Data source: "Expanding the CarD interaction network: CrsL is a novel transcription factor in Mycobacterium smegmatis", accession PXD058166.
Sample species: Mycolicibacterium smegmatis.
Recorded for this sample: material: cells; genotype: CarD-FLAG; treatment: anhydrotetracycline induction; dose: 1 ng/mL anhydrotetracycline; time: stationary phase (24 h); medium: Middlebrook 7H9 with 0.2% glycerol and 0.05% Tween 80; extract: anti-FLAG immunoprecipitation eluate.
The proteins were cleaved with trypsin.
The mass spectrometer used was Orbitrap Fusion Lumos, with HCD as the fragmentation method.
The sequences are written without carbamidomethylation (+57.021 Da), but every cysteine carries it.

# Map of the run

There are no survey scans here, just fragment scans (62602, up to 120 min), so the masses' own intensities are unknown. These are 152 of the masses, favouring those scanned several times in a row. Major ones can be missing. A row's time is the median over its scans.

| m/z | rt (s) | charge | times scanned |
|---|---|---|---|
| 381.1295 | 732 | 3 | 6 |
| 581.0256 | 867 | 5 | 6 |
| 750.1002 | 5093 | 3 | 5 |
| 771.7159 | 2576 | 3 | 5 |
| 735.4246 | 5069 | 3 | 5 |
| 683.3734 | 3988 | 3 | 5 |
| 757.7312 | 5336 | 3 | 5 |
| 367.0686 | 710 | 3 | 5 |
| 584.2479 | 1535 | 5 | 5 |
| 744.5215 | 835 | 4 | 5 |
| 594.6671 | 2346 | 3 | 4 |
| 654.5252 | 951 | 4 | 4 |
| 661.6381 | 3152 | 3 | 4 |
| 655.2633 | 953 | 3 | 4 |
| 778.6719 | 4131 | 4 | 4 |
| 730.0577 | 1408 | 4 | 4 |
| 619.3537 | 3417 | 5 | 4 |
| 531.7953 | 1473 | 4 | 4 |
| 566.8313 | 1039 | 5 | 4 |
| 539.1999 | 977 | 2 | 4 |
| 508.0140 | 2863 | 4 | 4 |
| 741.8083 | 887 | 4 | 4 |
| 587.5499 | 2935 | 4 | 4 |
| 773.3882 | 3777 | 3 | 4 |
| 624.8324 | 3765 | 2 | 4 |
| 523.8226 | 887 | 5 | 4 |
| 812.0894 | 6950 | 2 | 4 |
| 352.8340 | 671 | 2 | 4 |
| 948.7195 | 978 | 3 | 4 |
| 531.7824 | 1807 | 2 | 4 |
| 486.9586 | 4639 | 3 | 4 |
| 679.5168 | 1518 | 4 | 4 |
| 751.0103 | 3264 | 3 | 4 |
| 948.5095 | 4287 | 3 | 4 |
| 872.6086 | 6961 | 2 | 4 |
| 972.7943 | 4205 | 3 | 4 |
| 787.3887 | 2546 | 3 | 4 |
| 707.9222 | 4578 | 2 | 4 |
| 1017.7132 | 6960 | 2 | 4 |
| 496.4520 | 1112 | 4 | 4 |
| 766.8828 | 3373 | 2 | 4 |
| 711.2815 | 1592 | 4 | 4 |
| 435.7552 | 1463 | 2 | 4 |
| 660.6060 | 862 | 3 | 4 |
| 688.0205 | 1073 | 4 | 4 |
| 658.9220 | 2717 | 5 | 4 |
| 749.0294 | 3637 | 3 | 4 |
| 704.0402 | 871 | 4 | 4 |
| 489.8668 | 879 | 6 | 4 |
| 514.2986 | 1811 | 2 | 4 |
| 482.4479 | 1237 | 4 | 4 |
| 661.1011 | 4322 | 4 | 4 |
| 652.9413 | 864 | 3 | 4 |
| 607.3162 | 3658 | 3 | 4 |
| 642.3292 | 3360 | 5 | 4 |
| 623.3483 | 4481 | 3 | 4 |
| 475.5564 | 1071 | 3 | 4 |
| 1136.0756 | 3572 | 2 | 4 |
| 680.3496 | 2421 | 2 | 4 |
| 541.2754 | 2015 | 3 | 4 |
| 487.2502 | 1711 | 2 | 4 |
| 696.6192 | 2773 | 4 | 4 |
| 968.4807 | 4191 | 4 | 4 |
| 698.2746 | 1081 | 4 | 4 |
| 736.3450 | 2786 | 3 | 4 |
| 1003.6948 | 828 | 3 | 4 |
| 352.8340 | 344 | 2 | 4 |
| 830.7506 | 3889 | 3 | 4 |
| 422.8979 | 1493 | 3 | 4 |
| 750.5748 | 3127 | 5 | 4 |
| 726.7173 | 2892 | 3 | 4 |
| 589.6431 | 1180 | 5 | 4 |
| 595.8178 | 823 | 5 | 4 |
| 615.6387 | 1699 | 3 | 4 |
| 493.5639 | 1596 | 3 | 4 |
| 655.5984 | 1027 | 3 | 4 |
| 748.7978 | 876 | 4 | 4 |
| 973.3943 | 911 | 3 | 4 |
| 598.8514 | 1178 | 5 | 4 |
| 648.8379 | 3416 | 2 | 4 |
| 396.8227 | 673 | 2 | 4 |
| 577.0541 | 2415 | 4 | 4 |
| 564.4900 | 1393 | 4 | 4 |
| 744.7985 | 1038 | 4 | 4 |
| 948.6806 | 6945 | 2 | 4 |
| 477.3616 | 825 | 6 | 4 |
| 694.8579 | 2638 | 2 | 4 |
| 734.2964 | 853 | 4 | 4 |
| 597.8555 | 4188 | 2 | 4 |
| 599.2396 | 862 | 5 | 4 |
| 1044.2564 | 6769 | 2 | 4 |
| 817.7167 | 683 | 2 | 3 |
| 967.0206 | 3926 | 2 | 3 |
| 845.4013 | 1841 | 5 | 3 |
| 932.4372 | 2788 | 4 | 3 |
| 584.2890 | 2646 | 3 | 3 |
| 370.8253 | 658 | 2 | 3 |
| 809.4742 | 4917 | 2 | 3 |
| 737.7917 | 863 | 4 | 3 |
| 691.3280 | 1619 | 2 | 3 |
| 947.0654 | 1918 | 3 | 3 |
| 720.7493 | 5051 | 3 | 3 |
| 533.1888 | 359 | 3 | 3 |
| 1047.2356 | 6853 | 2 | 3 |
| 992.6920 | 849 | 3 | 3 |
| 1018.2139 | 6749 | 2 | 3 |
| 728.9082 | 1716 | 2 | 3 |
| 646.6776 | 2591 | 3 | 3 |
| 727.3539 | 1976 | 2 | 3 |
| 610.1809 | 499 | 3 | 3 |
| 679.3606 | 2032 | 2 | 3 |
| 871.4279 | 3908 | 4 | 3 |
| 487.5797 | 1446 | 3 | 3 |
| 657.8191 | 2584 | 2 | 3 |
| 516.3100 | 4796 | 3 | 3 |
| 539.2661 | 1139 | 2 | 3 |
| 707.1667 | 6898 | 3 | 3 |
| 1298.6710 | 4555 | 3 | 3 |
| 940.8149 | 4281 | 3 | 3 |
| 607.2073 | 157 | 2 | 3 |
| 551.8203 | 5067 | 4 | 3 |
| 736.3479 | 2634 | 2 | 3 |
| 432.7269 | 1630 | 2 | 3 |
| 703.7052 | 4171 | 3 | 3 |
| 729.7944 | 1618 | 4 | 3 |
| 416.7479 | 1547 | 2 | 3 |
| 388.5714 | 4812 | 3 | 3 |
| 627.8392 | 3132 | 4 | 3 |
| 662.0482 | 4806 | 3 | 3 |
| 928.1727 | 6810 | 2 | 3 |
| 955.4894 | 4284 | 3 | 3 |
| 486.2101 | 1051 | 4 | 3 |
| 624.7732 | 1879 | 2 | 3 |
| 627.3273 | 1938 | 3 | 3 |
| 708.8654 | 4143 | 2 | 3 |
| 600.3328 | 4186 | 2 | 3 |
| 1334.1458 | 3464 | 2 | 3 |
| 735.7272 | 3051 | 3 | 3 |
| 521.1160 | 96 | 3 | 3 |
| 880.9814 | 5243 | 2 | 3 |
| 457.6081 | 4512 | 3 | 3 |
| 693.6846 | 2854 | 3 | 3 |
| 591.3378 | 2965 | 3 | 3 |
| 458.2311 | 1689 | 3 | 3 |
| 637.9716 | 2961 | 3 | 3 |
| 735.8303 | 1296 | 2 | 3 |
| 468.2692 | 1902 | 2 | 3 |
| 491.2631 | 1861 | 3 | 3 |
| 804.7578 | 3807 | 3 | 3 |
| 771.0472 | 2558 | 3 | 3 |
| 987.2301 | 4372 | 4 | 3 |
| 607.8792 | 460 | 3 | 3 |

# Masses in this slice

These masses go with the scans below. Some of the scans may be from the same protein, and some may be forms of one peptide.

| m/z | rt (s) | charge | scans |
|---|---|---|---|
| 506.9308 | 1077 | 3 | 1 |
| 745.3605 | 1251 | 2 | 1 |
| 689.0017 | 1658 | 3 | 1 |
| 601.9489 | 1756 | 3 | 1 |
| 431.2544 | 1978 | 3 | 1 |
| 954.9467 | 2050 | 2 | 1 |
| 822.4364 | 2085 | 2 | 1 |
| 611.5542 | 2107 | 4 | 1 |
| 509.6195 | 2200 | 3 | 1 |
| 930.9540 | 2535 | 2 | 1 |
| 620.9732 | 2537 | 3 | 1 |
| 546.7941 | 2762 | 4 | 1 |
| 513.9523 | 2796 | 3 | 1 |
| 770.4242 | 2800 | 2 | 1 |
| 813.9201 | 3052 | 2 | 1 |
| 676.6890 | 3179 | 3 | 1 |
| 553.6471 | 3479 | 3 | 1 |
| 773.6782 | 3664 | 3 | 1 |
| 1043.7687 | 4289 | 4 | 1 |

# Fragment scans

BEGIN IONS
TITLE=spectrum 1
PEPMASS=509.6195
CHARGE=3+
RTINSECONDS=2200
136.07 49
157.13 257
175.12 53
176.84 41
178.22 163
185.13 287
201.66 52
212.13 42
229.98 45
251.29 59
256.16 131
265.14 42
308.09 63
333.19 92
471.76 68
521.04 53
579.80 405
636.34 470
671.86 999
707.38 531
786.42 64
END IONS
Matches:
- LAIAAAGRPDVVAM(ox)R (40%)
- LAAIAAGRPDVVAM(ox)R (25%)
- LAIAEHLAHELGPR (20%)
Source protein: Aminotransferase class-III (MSMEG_5211, A0R2R8), if the peptide is right
Fragment ions (best match): {"175.12": "y1+", "579.80": "y11++", "671.86": "y13++", "707.38": "y14++", "185.13": "b2+", "157.13": "a2+", "256.16": "AIA internal"}

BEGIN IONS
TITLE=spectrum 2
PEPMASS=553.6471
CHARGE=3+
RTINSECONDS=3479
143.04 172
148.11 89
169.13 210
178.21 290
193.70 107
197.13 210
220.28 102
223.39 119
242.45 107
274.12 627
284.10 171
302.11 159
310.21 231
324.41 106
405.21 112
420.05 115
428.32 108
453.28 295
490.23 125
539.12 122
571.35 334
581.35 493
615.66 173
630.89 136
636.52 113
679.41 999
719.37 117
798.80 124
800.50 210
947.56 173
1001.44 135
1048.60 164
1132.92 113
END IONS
Matches:
- DWPVLTFTKPVSLR (99%)
Source protein: Morphological differentiation-associated protein (MSMEG_6173, A0R5F5)
Fragment ions: {"571.35": "y5+", "800.50": "y7+", "947.56": "y8+", "1048.60": "y9+", "581.35": "y10++", "630.89": "y11++", "679.41": "y12++", "453.28": "y12+++", "302.11": "b2+", "284.10": "b2-H2O+", "274.12": "a2+", "169.13": "PV-CO internal", "197.13": "PV internal", "310.21": "PVL internal"}

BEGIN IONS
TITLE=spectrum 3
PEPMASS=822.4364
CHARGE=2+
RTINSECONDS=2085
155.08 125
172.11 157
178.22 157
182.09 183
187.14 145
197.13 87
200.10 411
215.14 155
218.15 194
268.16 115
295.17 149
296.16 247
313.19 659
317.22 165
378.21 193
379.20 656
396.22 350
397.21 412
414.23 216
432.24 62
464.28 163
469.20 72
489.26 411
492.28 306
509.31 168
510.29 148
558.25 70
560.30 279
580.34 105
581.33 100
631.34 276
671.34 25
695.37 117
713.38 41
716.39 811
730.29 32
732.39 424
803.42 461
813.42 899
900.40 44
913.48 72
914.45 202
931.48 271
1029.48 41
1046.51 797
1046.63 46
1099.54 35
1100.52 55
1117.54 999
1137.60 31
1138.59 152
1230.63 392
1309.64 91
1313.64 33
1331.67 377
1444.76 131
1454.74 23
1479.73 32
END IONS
Matches:
- QALTLADQATAAGDVAK (99%)
Source protein: 35 kDa protein (MSMEG_2695, A0QVU2)
Fragment ions: {"218.15": "y2+", "317.22": "y3+", "432.24": "y4+", "489.26": "y5+", "560.30": "y6+", "631.34": "y7+", "732.39": "y8+", "803.42": "y9+", "931.48": "y10+", "1046.51": "y11+", "1117.54": "y12+", "1230.63": "y13+", "1331.67": "y14+", "1444.76": "y15+", "200.10": "b2+", "313.19": "b3+", "414.23": "b4+", "713.38": "b7+", "913.48": "y10-H2O+", "914.45": "y10-NH3+", "1029.48": "y11-NH3+", "1099.54": "y12-H2O+", "1100.52": "y12-NH3+", "182.09": "b2-H2O+", "295.17": "b3-H2O+", "296.16": "b3-NH3+", "396.22": "b4-H2O+", "397.21": "b4-NH3+", "509.31": "b5-H2O+", "510.29": "b5-NH3+", "580.34": "b6-H2O+", "581.33": "b6-NH3+", "695.37": "b7-H2O+", "1309.64": "b14-H2O+", "1479.73": "b16-H2O+", "172.11": "a2+", "813.42": "p-H2O++", "187.14": "LT-CO internal", "197.13": "LT-H2O internal", "215.14": "LT internal"}

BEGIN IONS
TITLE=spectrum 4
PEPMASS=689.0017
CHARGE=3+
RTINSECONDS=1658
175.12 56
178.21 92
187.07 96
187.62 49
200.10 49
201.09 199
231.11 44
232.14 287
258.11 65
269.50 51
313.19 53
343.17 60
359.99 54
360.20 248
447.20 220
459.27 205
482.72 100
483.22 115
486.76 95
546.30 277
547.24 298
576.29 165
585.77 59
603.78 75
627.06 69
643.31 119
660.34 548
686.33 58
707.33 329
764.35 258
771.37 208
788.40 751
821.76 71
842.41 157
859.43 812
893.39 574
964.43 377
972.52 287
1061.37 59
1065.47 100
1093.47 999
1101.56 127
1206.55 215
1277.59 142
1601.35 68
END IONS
Matches:
- RYANAMGEAELAQNSVQGR (99%)
Source protein: 35 kDa protein (MSMEG_2695, A0QVU2)
Fragment ions: {"175.12": "y1+", "232.14": "y2+", "360.20": "y3+", "459.27": "y4+", "546.30": "y5+", "660.34": "y6+", "788.40": "y7+", "859.43": "y8+", "972.52": "y9+", "486.76": "y9++", "1101.56": "y10+", "576.29": "b5+", "707.33": "b6+", "764.35": "b7+", "893.39": "b8+", "447.20": "b8++", "964.43": "b9+", "482.72": "b9++", "1093.47": "b10+", "547.24": "b10++", "1206.55": "b11+", "603.78": "b11++", "1277.59": "b12+", "343.17": "y3-NH3+", "643.31": "y6-NH3+", "771.37": "y7-NH3+", "842.41": "y8-NH3+", "1065.47": "a10+", "187.07": "GE internal", "200.10": "AQ internal", "201.09": "EA internal", "258.11": "GEA internal", "313.19": "LAQ internal", "483.22": "b9++ M+1"}

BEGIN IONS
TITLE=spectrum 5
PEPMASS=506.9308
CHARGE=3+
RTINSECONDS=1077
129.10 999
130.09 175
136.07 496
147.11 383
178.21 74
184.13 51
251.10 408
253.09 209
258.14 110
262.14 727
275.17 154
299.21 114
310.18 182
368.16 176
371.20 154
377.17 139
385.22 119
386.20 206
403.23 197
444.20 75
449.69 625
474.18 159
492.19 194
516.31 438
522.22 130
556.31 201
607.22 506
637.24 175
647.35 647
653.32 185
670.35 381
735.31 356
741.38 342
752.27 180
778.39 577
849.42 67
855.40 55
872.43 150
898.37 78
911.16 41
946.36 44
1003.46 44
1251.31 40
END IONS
Matches:
- KAVEQNAMMLQQK (99%)
Source protein: 35 kDa protein (MSMEG_2695, A0QVU2)
Fragment ions: {"147.11": "y1+", "275.17": "y2+", "403.23": "y3+", "516.31": "y4+", "647.35": "y5+", "778.39": "y6+", "849.42": "y7+", "299.21": "b3+", "556.31": "b5+", "670.35": "b6+", "741.38": "b7+", "371.20": "b7++", "872.43": "b8+", "1003.46": "b9+", "129.10": "y1-H2O+", "130.09": "y1-NH3+", "258.14": "y2-NH3+", "385.22": "y3-H2O+", "386.20": "y3-NH3+", "653.32": "b6-NH3+", "855.40": "b8-NH3+"}

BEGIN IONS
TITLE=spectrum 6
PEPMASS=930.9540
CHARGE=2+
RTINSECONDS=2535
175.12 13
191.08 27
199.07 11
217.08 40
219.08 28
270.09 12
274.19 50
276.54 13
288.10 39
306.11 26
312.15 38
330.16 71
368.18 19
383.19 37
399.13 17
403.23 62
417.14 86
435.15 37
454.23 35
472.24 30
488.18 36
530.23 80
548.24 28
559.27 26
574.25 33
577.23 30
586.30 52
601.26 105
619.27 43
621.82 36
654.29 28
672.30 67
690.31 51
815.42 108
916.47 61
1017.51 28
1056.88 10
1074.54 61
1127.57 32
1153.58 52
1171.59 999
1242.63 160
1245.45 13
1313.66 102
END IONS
Matches:
- SMSELAAPGTTPSLDEVR (99%)
Source protein: 35 kDa protein (MSMEG_2695, A0QVU2)
Fragment ions: {"175.12": "y1+", "274.19": "y2+", "403.23": "y3+", "815.42": "y7+", "916.47": "y8+", "1017.51": "y9+", "1074.54": "y10+", "1171.59": "y11+", "586.30": "y11++", "1242.63": "y12+", "621.82": "y12++", "1313.66": "y13+", "219.08": "b2+", "306.11": "b3+", "435.15": "b4+", "548.24": "b5+", "619.27": "b6+", "690.31": "b7+", "1153.58": "y11-H2O+", "288.10": "b3-H2O+", "417.14": "b4-H2O+", "530.23": "b5-H2O+", "601.26": "b6-H2O+", "672.30": "b7-H2O+", "191.08": "a2+", "199.07": "SE-H2O internal", "217.08": "SE internal", "312.15": "SEL-H2O internal", "330.16": "SEL internal", "454.23": "PGTTP internal"}

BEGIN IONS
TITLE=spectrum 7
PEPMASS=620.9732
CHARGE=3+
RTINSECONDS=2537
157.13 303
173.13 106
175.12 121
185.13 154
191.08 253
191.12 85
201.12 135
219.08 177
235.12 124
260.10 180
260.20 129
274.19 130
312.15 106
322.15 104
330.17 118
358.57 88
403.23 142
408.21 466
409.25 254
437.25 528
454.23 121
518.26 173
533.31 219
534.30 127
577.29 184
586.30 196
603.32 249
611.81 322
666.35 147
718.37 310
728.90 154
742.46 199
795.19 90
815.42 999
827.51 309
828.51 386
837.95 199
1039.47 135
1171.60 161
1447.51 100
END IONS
Same neutral mass as scan 6, in a different charge state and at about the same time. Shared peaks include scan 6's b2+, y1+, y2+, y3+, y7+, y11+ and y11++.
Matches:
- SMSELAAPGTTPSLDEVR (90%)
Source protein: 35 kDa protein (MSMEG_2695, A0QVU2)
Fragment ions: {"175.12": "y1+", "274.19": "y2+", "403.23": "y3+", "518.26": "y4+", "718.37": "y6+", "815.42": "y7+", "408.21": "y7++", "1171.60": "y11+", "586.30": "y11++", "219.08": "b2+", "577.29": "y11-H2O++", "191.08": "a2+", "312.15": "SEL-H2O internal", "330.17": "SEL internal", "454.23": "PGTTP internal"}

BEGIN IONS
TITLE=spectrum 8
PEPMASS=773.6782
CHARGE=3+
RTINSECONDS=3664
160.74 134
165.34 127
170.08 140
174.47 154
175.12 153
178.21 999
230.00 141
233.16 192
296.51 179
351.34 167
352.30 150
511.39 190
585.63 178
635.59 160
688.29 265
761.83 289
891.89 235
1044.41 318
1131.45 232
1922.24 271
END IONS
Matches:
- SSYAQFLFLMSGADHDQMDR (90%)
Source protein: Morphological differentiation-associated protein (MSMEG_6173, A0R5F5)
Fragment ions: {"175.12": "y1+", "1044.41": "y9+", "1131.45": "y10+", "688.29": "y12++", "761.83": "y13++", "891.89": "y15++"}

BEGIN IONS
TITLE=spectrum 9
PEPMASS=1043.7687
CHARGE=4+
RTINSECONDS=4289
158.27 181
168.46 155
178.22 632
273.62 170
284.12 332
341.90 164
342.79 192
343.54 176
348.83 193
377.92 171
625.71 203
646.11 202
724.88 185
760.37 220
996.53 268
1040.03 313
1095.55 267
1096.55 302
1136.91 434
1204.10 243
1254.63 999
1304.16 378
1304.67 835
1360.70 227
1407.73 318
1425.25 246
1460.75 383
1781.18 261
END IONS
Matches:
- ATEYNNAAEAFAAQLVTAEQSVEDLKGLHDQALQAAGQAK (60%)
- something else (40%)
Source protein: 35 kDa protein (MSMEG_2695, A0QVU2), if the peptide is right
Fragment ions: {"1407.73": "y14+", "996.53": "y19++", "1040.03": "y20++", "1204.10": "y23++", "1254.63": "y24++", "1304.16": "y25++", "1360.70": "y26++", "1136.91": "y33+++", "1095.55": "y21-NH3++", "284.12": "b3-H2O+", "1304.67": "y25++ M+1"}

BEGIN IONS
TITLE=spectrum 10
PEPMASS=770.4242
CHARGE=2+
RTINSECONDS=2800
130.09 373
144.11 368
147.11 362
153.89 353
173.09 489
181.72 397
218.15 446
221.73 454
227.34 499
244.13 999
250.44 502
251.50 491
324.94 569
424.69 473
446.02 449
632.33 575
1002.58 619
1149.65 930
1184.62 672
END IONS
Matches:
- TAAFFDLDKTVIAK (90%)
Source protein: Morphological differentiation-associated protein (MSMEG_6173, A0R5F5)
Fragment ions: {"147.11": "y1+", "218.15": "y2+", "1002.58": "y9+", "1149.65": "y10+", "173.09": "b2+", "244.13": "b3+", "130.09": "y1-NH3+"}

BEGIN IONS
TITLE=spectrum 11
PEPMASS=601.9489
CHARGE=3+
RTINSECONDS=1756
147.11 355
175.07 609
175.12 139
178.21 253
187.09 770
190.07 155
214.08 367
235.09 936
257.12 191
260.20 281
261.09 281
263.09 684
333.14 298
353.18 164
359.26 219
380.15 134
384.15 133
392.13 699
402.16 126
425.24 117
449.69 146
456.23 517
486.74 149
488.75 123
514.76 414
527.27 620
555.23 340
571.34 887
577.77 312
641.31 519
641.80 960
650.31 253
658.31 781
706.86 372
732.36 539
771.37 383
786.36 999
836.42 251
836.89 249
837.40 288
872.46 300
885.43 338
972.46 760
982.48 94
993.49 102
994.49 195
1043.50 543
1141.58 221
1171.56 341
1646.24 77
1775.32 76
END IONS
Matches:
- MMEIQQASVQMAGHSR (99%)
Source protein: 35 kDa protein (MSMEG_2695, A0QVU2)
Fragment ions: {"175.12": "y1+", "456.23": "y4+", "527.27": "y5+", "658.31": "y6+", "786.36": "y7+", "885.43": "y8+", "972.46": "y9+", "486.74": "y9++", "1043.50": "y10+", "1171.56": "y11+", "650.31": "y12++", "706.86": "y13++", "771.37": "y14++", "836.89": "y15++", "263.09": "b2+", "392.13": "b3+", "577.77": "y11-NH3++", "641.31": "y12-H2O++", "641.80": "y12-NH3++", "235.09": "a2+", "257.12": "QQ internal", "261.09": "ME internal", "837.40": "y15++ M+1"}

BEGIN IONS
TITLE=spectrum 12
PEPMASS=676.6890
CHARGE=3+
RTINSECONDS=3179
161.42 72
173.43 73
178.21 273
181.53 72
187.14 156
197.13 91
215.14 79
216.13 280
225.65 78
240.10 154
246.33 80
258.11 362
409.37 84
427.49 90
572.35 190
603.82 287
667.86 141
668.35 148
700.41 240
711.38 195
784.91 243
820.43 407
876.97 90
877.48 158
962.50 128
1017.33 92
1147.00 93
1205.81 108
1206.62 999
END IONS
Matches:
- SSTLAFSKPFFDQGLLNR (99%)
Source protein: Morphological differentiation-associated protein (MSMEG_6173, A0R5F5)
Fragment ions: {"572.35": "y5+", "700.41": "y6+", "962.50": "y8+", "1206.62": "y10+", "603.82": "y10++", "667.86": "y11++", "711.38": "y12++", "784.91": "y13++", "820.43": "y14++", "876.97": "y15++", "258.11": "b3-H2O+", "187.14": "TL-CO internal", "197.13": "TL-H2O internal", "215.14": "TL internal", "216.13": "SK internal", "877.48": "y15++ M+1"}

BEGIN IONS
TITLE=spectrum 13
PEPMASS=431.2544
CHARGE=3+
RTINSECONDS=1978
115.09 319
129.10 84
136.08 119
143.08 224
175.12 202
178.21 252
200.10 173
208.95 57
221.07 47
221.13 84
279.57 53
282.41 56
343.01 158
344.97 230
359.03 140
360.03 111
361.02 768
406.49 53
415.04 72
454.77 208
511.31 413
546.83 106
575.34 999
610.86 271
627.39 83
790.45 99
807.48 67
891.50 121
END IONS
Matches:
- AAGALTYSLLRR (99%)
Source protein: Morphological differentiation-associated protein (MSMEG_6173, A0R5F5)
Fragment ions: {"175.12": "y1+", "807.48": "y6+", "454.77": "y7++", "511.31": "y8++", "546.83": "y9++", "575.34": "y10++", "610.86": "y11++", "143.08": "b2+", "200.10": "b3+", "627.39": "y5-NH3+", "790.45": "y6-NH3+", "891.50": "y7-NH3+", "115.09": "a2+", "136.08": "immonium Y"}

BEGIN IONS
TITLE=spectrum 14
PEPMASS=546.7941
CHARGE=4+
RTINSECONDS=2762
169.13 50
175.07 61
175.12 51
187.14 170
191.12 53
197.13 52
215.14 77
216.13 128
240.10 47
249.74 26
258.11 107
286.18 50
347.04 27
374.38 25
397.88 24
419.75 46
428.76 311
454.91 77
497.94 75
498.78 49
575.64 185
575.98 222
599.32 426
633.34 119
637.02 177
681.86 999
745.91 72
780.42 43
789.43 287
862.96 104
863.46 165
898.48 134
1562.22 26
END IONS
Compared with scan 12, the neutral mass is about 156.10 Da heavier. Shifted by that mass, divided by the ion's charge: that scan's y10++ to 681.86 (y11++ here), y11++ to 745.91 (y12++ here), y12++ to 789.43 (y13++ here), y13++ to 862.96 (y14++ here), y14++ to 898.48 (y15++ here).
Matches:
- SSTLAFSKPFFDQGLLNRR (99%)
Source protein: Morphological differentiation-associated protein (MSMEG_6173, A0R5F5)
Fragment ions: {"175.12": "y1+", "428.76": "y7++", "286.18": "y7+++", "633.34": "y10++", "681.86": "y11++", "454.91": "y11+++", "745.91": "y12++", "789.43": "y13++", "862.96": "y14++", "575.64": "y14+++", "898.48": "y15++", "599.32": "y15+++", "637.02": "y16+++", "175.07": "b2+", "780.42": "y13-H2O++", "258.11": "b3-H2O+", "187.14": "TL-CO internal", "197.13": "TL-H2O internal", "215.14": "TL internal", "216.13": "SK internal", "575.98": "y14+++ M+1", "863.46": "y14++ M+1"}

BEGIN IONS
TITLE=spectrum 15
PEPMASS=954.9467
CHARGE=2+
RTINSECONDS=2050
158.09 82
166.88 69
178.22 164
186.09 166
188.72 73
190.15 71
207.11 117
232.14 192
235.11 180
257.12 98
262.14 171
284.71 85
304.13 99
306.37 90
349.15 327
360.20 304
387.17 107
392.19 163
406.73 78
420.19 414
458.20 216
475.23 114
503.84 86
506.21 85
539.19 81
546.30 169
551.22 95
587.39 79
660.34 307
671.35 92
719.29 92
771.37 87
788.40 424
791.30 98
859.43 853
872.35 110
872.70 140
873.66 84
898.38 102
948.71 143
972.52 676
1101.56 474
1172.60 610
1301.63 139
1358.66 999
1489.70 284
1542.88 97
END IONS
Against scan 4, this peptide measures about 156.10 Da lighter. The peaks in common include scan 4's y2+, y3+, y5+, y6+, y7+, y8+, y9+ and y10+. Moved by the same mass: that scan's b5+ to 420.19 (b4+ here), b6+ to 551.22 (b5+ here).
Matches:
- YANAMGEAELAQNSVQGR (99%)
Source protein: 35 kDa protein (MSMEG_2695, A0QVU2)
Fragment ions: {"232.14": "y2+", "360.20": "y3+", "546.30": "y5+", "660.34": "y6+", "788.40": "y7+", "859.43": "y8+", "972.52": "y9+", "1101.56": "y10+", "1172.60": "y11+", "1301.63": "y12+", "1358.66": "y13+", "1489.70": "y14+", "235.11": "b2+", "349.15": "b3+", "420.19": "b4+", "551.22": "b5+", "158.09": "y1-NH3+", "771.37": "y7-NH3+", "791.30": "b8-NH3+", "207.11": "a2+", "392.19": "a4+", "186.09": "AN internal", "257.12": "ANA internal"}

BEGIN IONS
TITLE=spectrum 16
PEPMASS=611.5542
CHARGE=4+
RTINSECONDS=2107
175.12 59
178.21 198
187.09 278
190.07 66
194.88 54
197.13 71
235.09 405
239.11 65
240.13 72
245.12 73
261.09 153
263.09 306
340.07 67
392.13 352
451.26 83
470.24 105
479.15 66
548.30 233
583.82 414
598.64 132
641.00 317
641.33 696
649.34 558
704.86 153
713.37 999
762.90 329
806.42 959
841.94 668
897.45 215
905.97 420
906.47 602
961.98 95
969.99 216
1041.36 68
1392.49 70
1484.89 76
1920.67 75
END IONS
Against scan 11, this peptide measures about 639.36 Da heavier. Recurring here: that scan's b2+, b3+ and y1+. Moved by the same mass, divided by the ion's charge: that scan's y9++ to 806.42 (y14++ here), y12++ to 969.99 (y17++ here).
Matches:
- MMEIQQASVQMAGHSRLEQIR (99%)
Source protein: 35 kDa protein (MSMEG_2695, A0QVU2)
Fragment ions: {"175.12": "y1+", "451.26": "y7++", "548.30": "y9++", "583.82": "y10++", "649.34": "y11++", "713.37": "y12++", "762.90": "y13++", "806.42": "y14++", "841.94": "y15++", "905.97": "y16++", "969.99": "y17++", "263.09": "b2+", "392.13": "b3+", "704.86": "y12-NH3++", "897.45": "y16-NH3++", "235.09": "a2+", "261.09": "ME internal", "906.47": "y16++ M+1"}

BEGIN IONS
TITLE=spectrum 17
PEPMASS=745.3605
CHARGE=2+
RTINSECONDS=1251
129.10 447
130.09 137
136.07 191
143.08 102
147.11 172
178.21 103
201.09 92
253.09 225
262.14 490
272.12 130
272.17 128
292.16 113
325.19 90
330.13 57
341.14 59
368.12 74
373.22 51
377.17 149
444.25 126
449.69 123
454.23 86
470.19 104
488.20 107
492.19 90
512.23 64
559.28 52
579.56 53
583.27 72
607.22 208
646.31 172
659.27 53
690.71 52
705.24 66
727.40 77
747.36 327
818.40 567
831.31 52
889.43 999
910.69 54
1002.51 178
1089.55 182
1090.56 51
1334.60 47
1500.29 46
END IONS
Matches:
- AAEESIAATSDATPR (99%)
Source protein: Morphological differentiation-associated protein (MSMEG_6173, A0R5F5)
Fragment ions: {"272.17": "y2+", "373.22": "y3+", "444.25": "y4+", "559.28": "y5+", "646.31": "y6+", "747.36": "y7+", "818.40": "y8+", "889.43": "y9+", "1002.51": "y10+", "1089.55": "y11+", "143.08": "b2+", "272.12": "b3+", "488.20": "b5+", "470.19": "b5-H2O+", "583.27": "b6-H2O+", "201.09": "AE internal", "330.13": "AEE internal"}

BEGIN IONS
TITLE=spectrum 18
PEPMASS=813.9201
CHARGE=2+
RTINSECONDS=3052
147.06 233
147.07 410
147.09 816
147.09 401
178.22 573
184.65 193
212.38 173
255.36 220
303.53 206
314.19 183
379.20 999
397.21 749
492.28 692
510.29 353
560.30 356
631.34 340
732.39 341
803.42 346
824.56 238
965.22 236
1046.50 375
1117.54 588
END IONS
Compared with scan 3, the neutral mass is about 17.03 Da lighter. Shared peaks include that scan's y6+, y7+, y8+, y9+, y11+ and y12+. Moved by the same mass: scan 3's b4+ to 397.21.
Matches:
- (pyro)-QALTLADQATAAGDVAK (90%)
Source protein: 35 kDa protein (MSMEG_2695, A0QVU2)
Fragment ions: {"560.30": "y6+", "631.34": "y7+", "732.39": "y8+", "803.42": "y9+", "1046.50": "y11+", "1117.54": "y12+", "397.21": "b4+", "510.29": "b5+", "379.20": "b4-H2O+", "492.28": "b5-H2O+"}

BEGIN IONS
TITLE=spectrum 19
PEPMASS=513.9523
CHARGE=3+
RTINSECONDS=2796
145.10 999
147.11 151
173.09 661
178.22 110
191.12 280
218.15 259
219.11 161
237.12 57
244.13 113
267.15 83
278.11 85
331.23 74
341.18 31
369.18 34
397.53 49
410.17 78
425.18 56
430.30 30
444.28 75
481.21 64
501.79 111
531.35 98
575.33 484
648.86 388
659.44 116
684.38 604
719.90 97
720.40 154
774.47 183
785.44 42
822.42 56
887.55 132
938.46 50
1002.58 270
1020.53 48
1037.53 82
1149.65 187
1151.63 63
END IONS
Same neutral mass as scan 10, at another charge and at about the same time. Shared peaks include that scan's b2+, b3+, y1+, y2+, y9+ and y10+.
Matches:
- TAAFFDLDKTVIAK (99%)
Source protein: Morphological differentiation-associated protein (MSMEG_6173, A0R5F5)
Fragment ions: {"147.11": "y1+", "218.15": "y2+", "331.23": "y3+", "430.30": "y4+", "531.35": "y5+", "659.44": "y6+", "774.47": "y7+", "887.55": "y8+", "444.28": "y8++", "1002.58": "y9+", "501.79": "y9++", "1149.65": "y10+", "575.33": "y10++", "648.86": "y11++", "684.38": "y12++", "719.90": "y13++", "173.09": "b2+", "244.13": "b3+", "145.10": "a2+", "191.12": "AF-CO internal", "219.11": "AF internal", "410.17": "FFD internal", "481.21": "AFFD internal", "720.40": "y13++ M+1"}

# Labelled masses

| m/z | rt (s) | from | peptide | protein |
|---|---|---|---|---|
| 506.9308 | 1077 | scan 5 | KAVEQNAMMLQQK | 35 kDa protein (A0QVU2) |
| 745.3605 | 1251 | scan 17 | AAEESIAATSDATPR | Morphological differentiation-associated protein (A0R5F5) |
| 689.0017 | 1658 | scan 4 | RYANAMGEAELAQNSVQGR | 35 kDa protein (A0QVU2) |
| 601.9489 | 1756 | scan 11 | MMEIQQASVQMAGHSR | 35 kDa protein (A0QVU2) |
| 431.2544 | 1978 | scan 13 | AAGALTYSLLRR | Morphological differentiation-associated protein (A0R5F5) |
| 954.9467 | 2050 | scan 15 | YANAMGEAELAQNSVQGR | 35 kDa protein (A0QVU2) |
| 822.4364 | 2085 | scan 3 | QALTLADQATAAGDVAK | 35 kDa protein (A0QVU2) |
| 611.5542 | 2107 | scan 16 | MMEIQQASVQMAGHSRLEQIR | 35 kDa protein (A0QVU2) |
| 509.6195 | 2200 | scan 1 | LAIAAAGRPDVVAM(ox)R (only a guess) | Aminotransferase class-III (A0R2R8), if the peptide is right |
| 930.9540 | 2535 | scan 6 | SMSELAAPGTTPSLDEVR | 35 kDa protein (A0QVU2) |
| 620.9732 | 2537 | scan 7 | SMSELAAPGTTPSLDEVR | 35 kDa protein (A0QVU2) |
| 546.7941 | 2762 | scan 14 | SSTLAFSKPFFDQGLLNRR | Morphological differentiation-associated protein (A0R5F5) |
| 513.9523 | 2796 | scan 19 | TAAFFDLDKTVIAK | Morphological differentiation-associated protein (A0R5F5) |
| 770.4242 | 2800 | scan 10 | TAAFFDLDKTVIAK | Morphological differentiation-associated protein (A0R5F5) |
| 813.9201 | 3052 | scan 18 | (pyro)-QALTLADQATAAGDVAK | 35 kDa protein (A0QVU2) |
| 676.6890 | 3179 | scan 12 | SSTLAFSKPFFDQGLLNR | Morphological differentiation-associated protein (A0R5F5) |
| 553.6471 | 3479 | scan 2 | DWPVLTFTKPVSLR | Morphological differentiation-associated protein (A0R5F5) |
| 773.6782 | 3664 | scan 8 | SSYAQFLFLMSGADHDQMDR | Morphological differentiation-associated protein (A0R5F5) |
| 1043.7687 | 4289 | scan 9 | ATEYNNAAEAFAAQLVTAEQSVEDLKGLHDQALQAAGQAK (uncertain) | 35 kDa protein (A0QVU2), if the peptide is right |

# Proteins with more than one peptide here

- Scans 2, 8, 10, 12, 13, 14, 17 and 19: 7 peptides of Morphological differentiation-associated protein (MSMEG_6173, A0R5F5). These scans cover residues 11-25, 34-66, 71-90, 243-256 and 279-290 of its 293 residues.
- Scans 3, 4, 5, 6, 7, 11, 15, 16 and 18: 7 peptides of 35 kDa protein (MSMEG_2695, A0QVU2). These scans cover residues 78-94, 135-147, 173-190 and 196-235 of its 279 residues. Scan 9 may belong here too.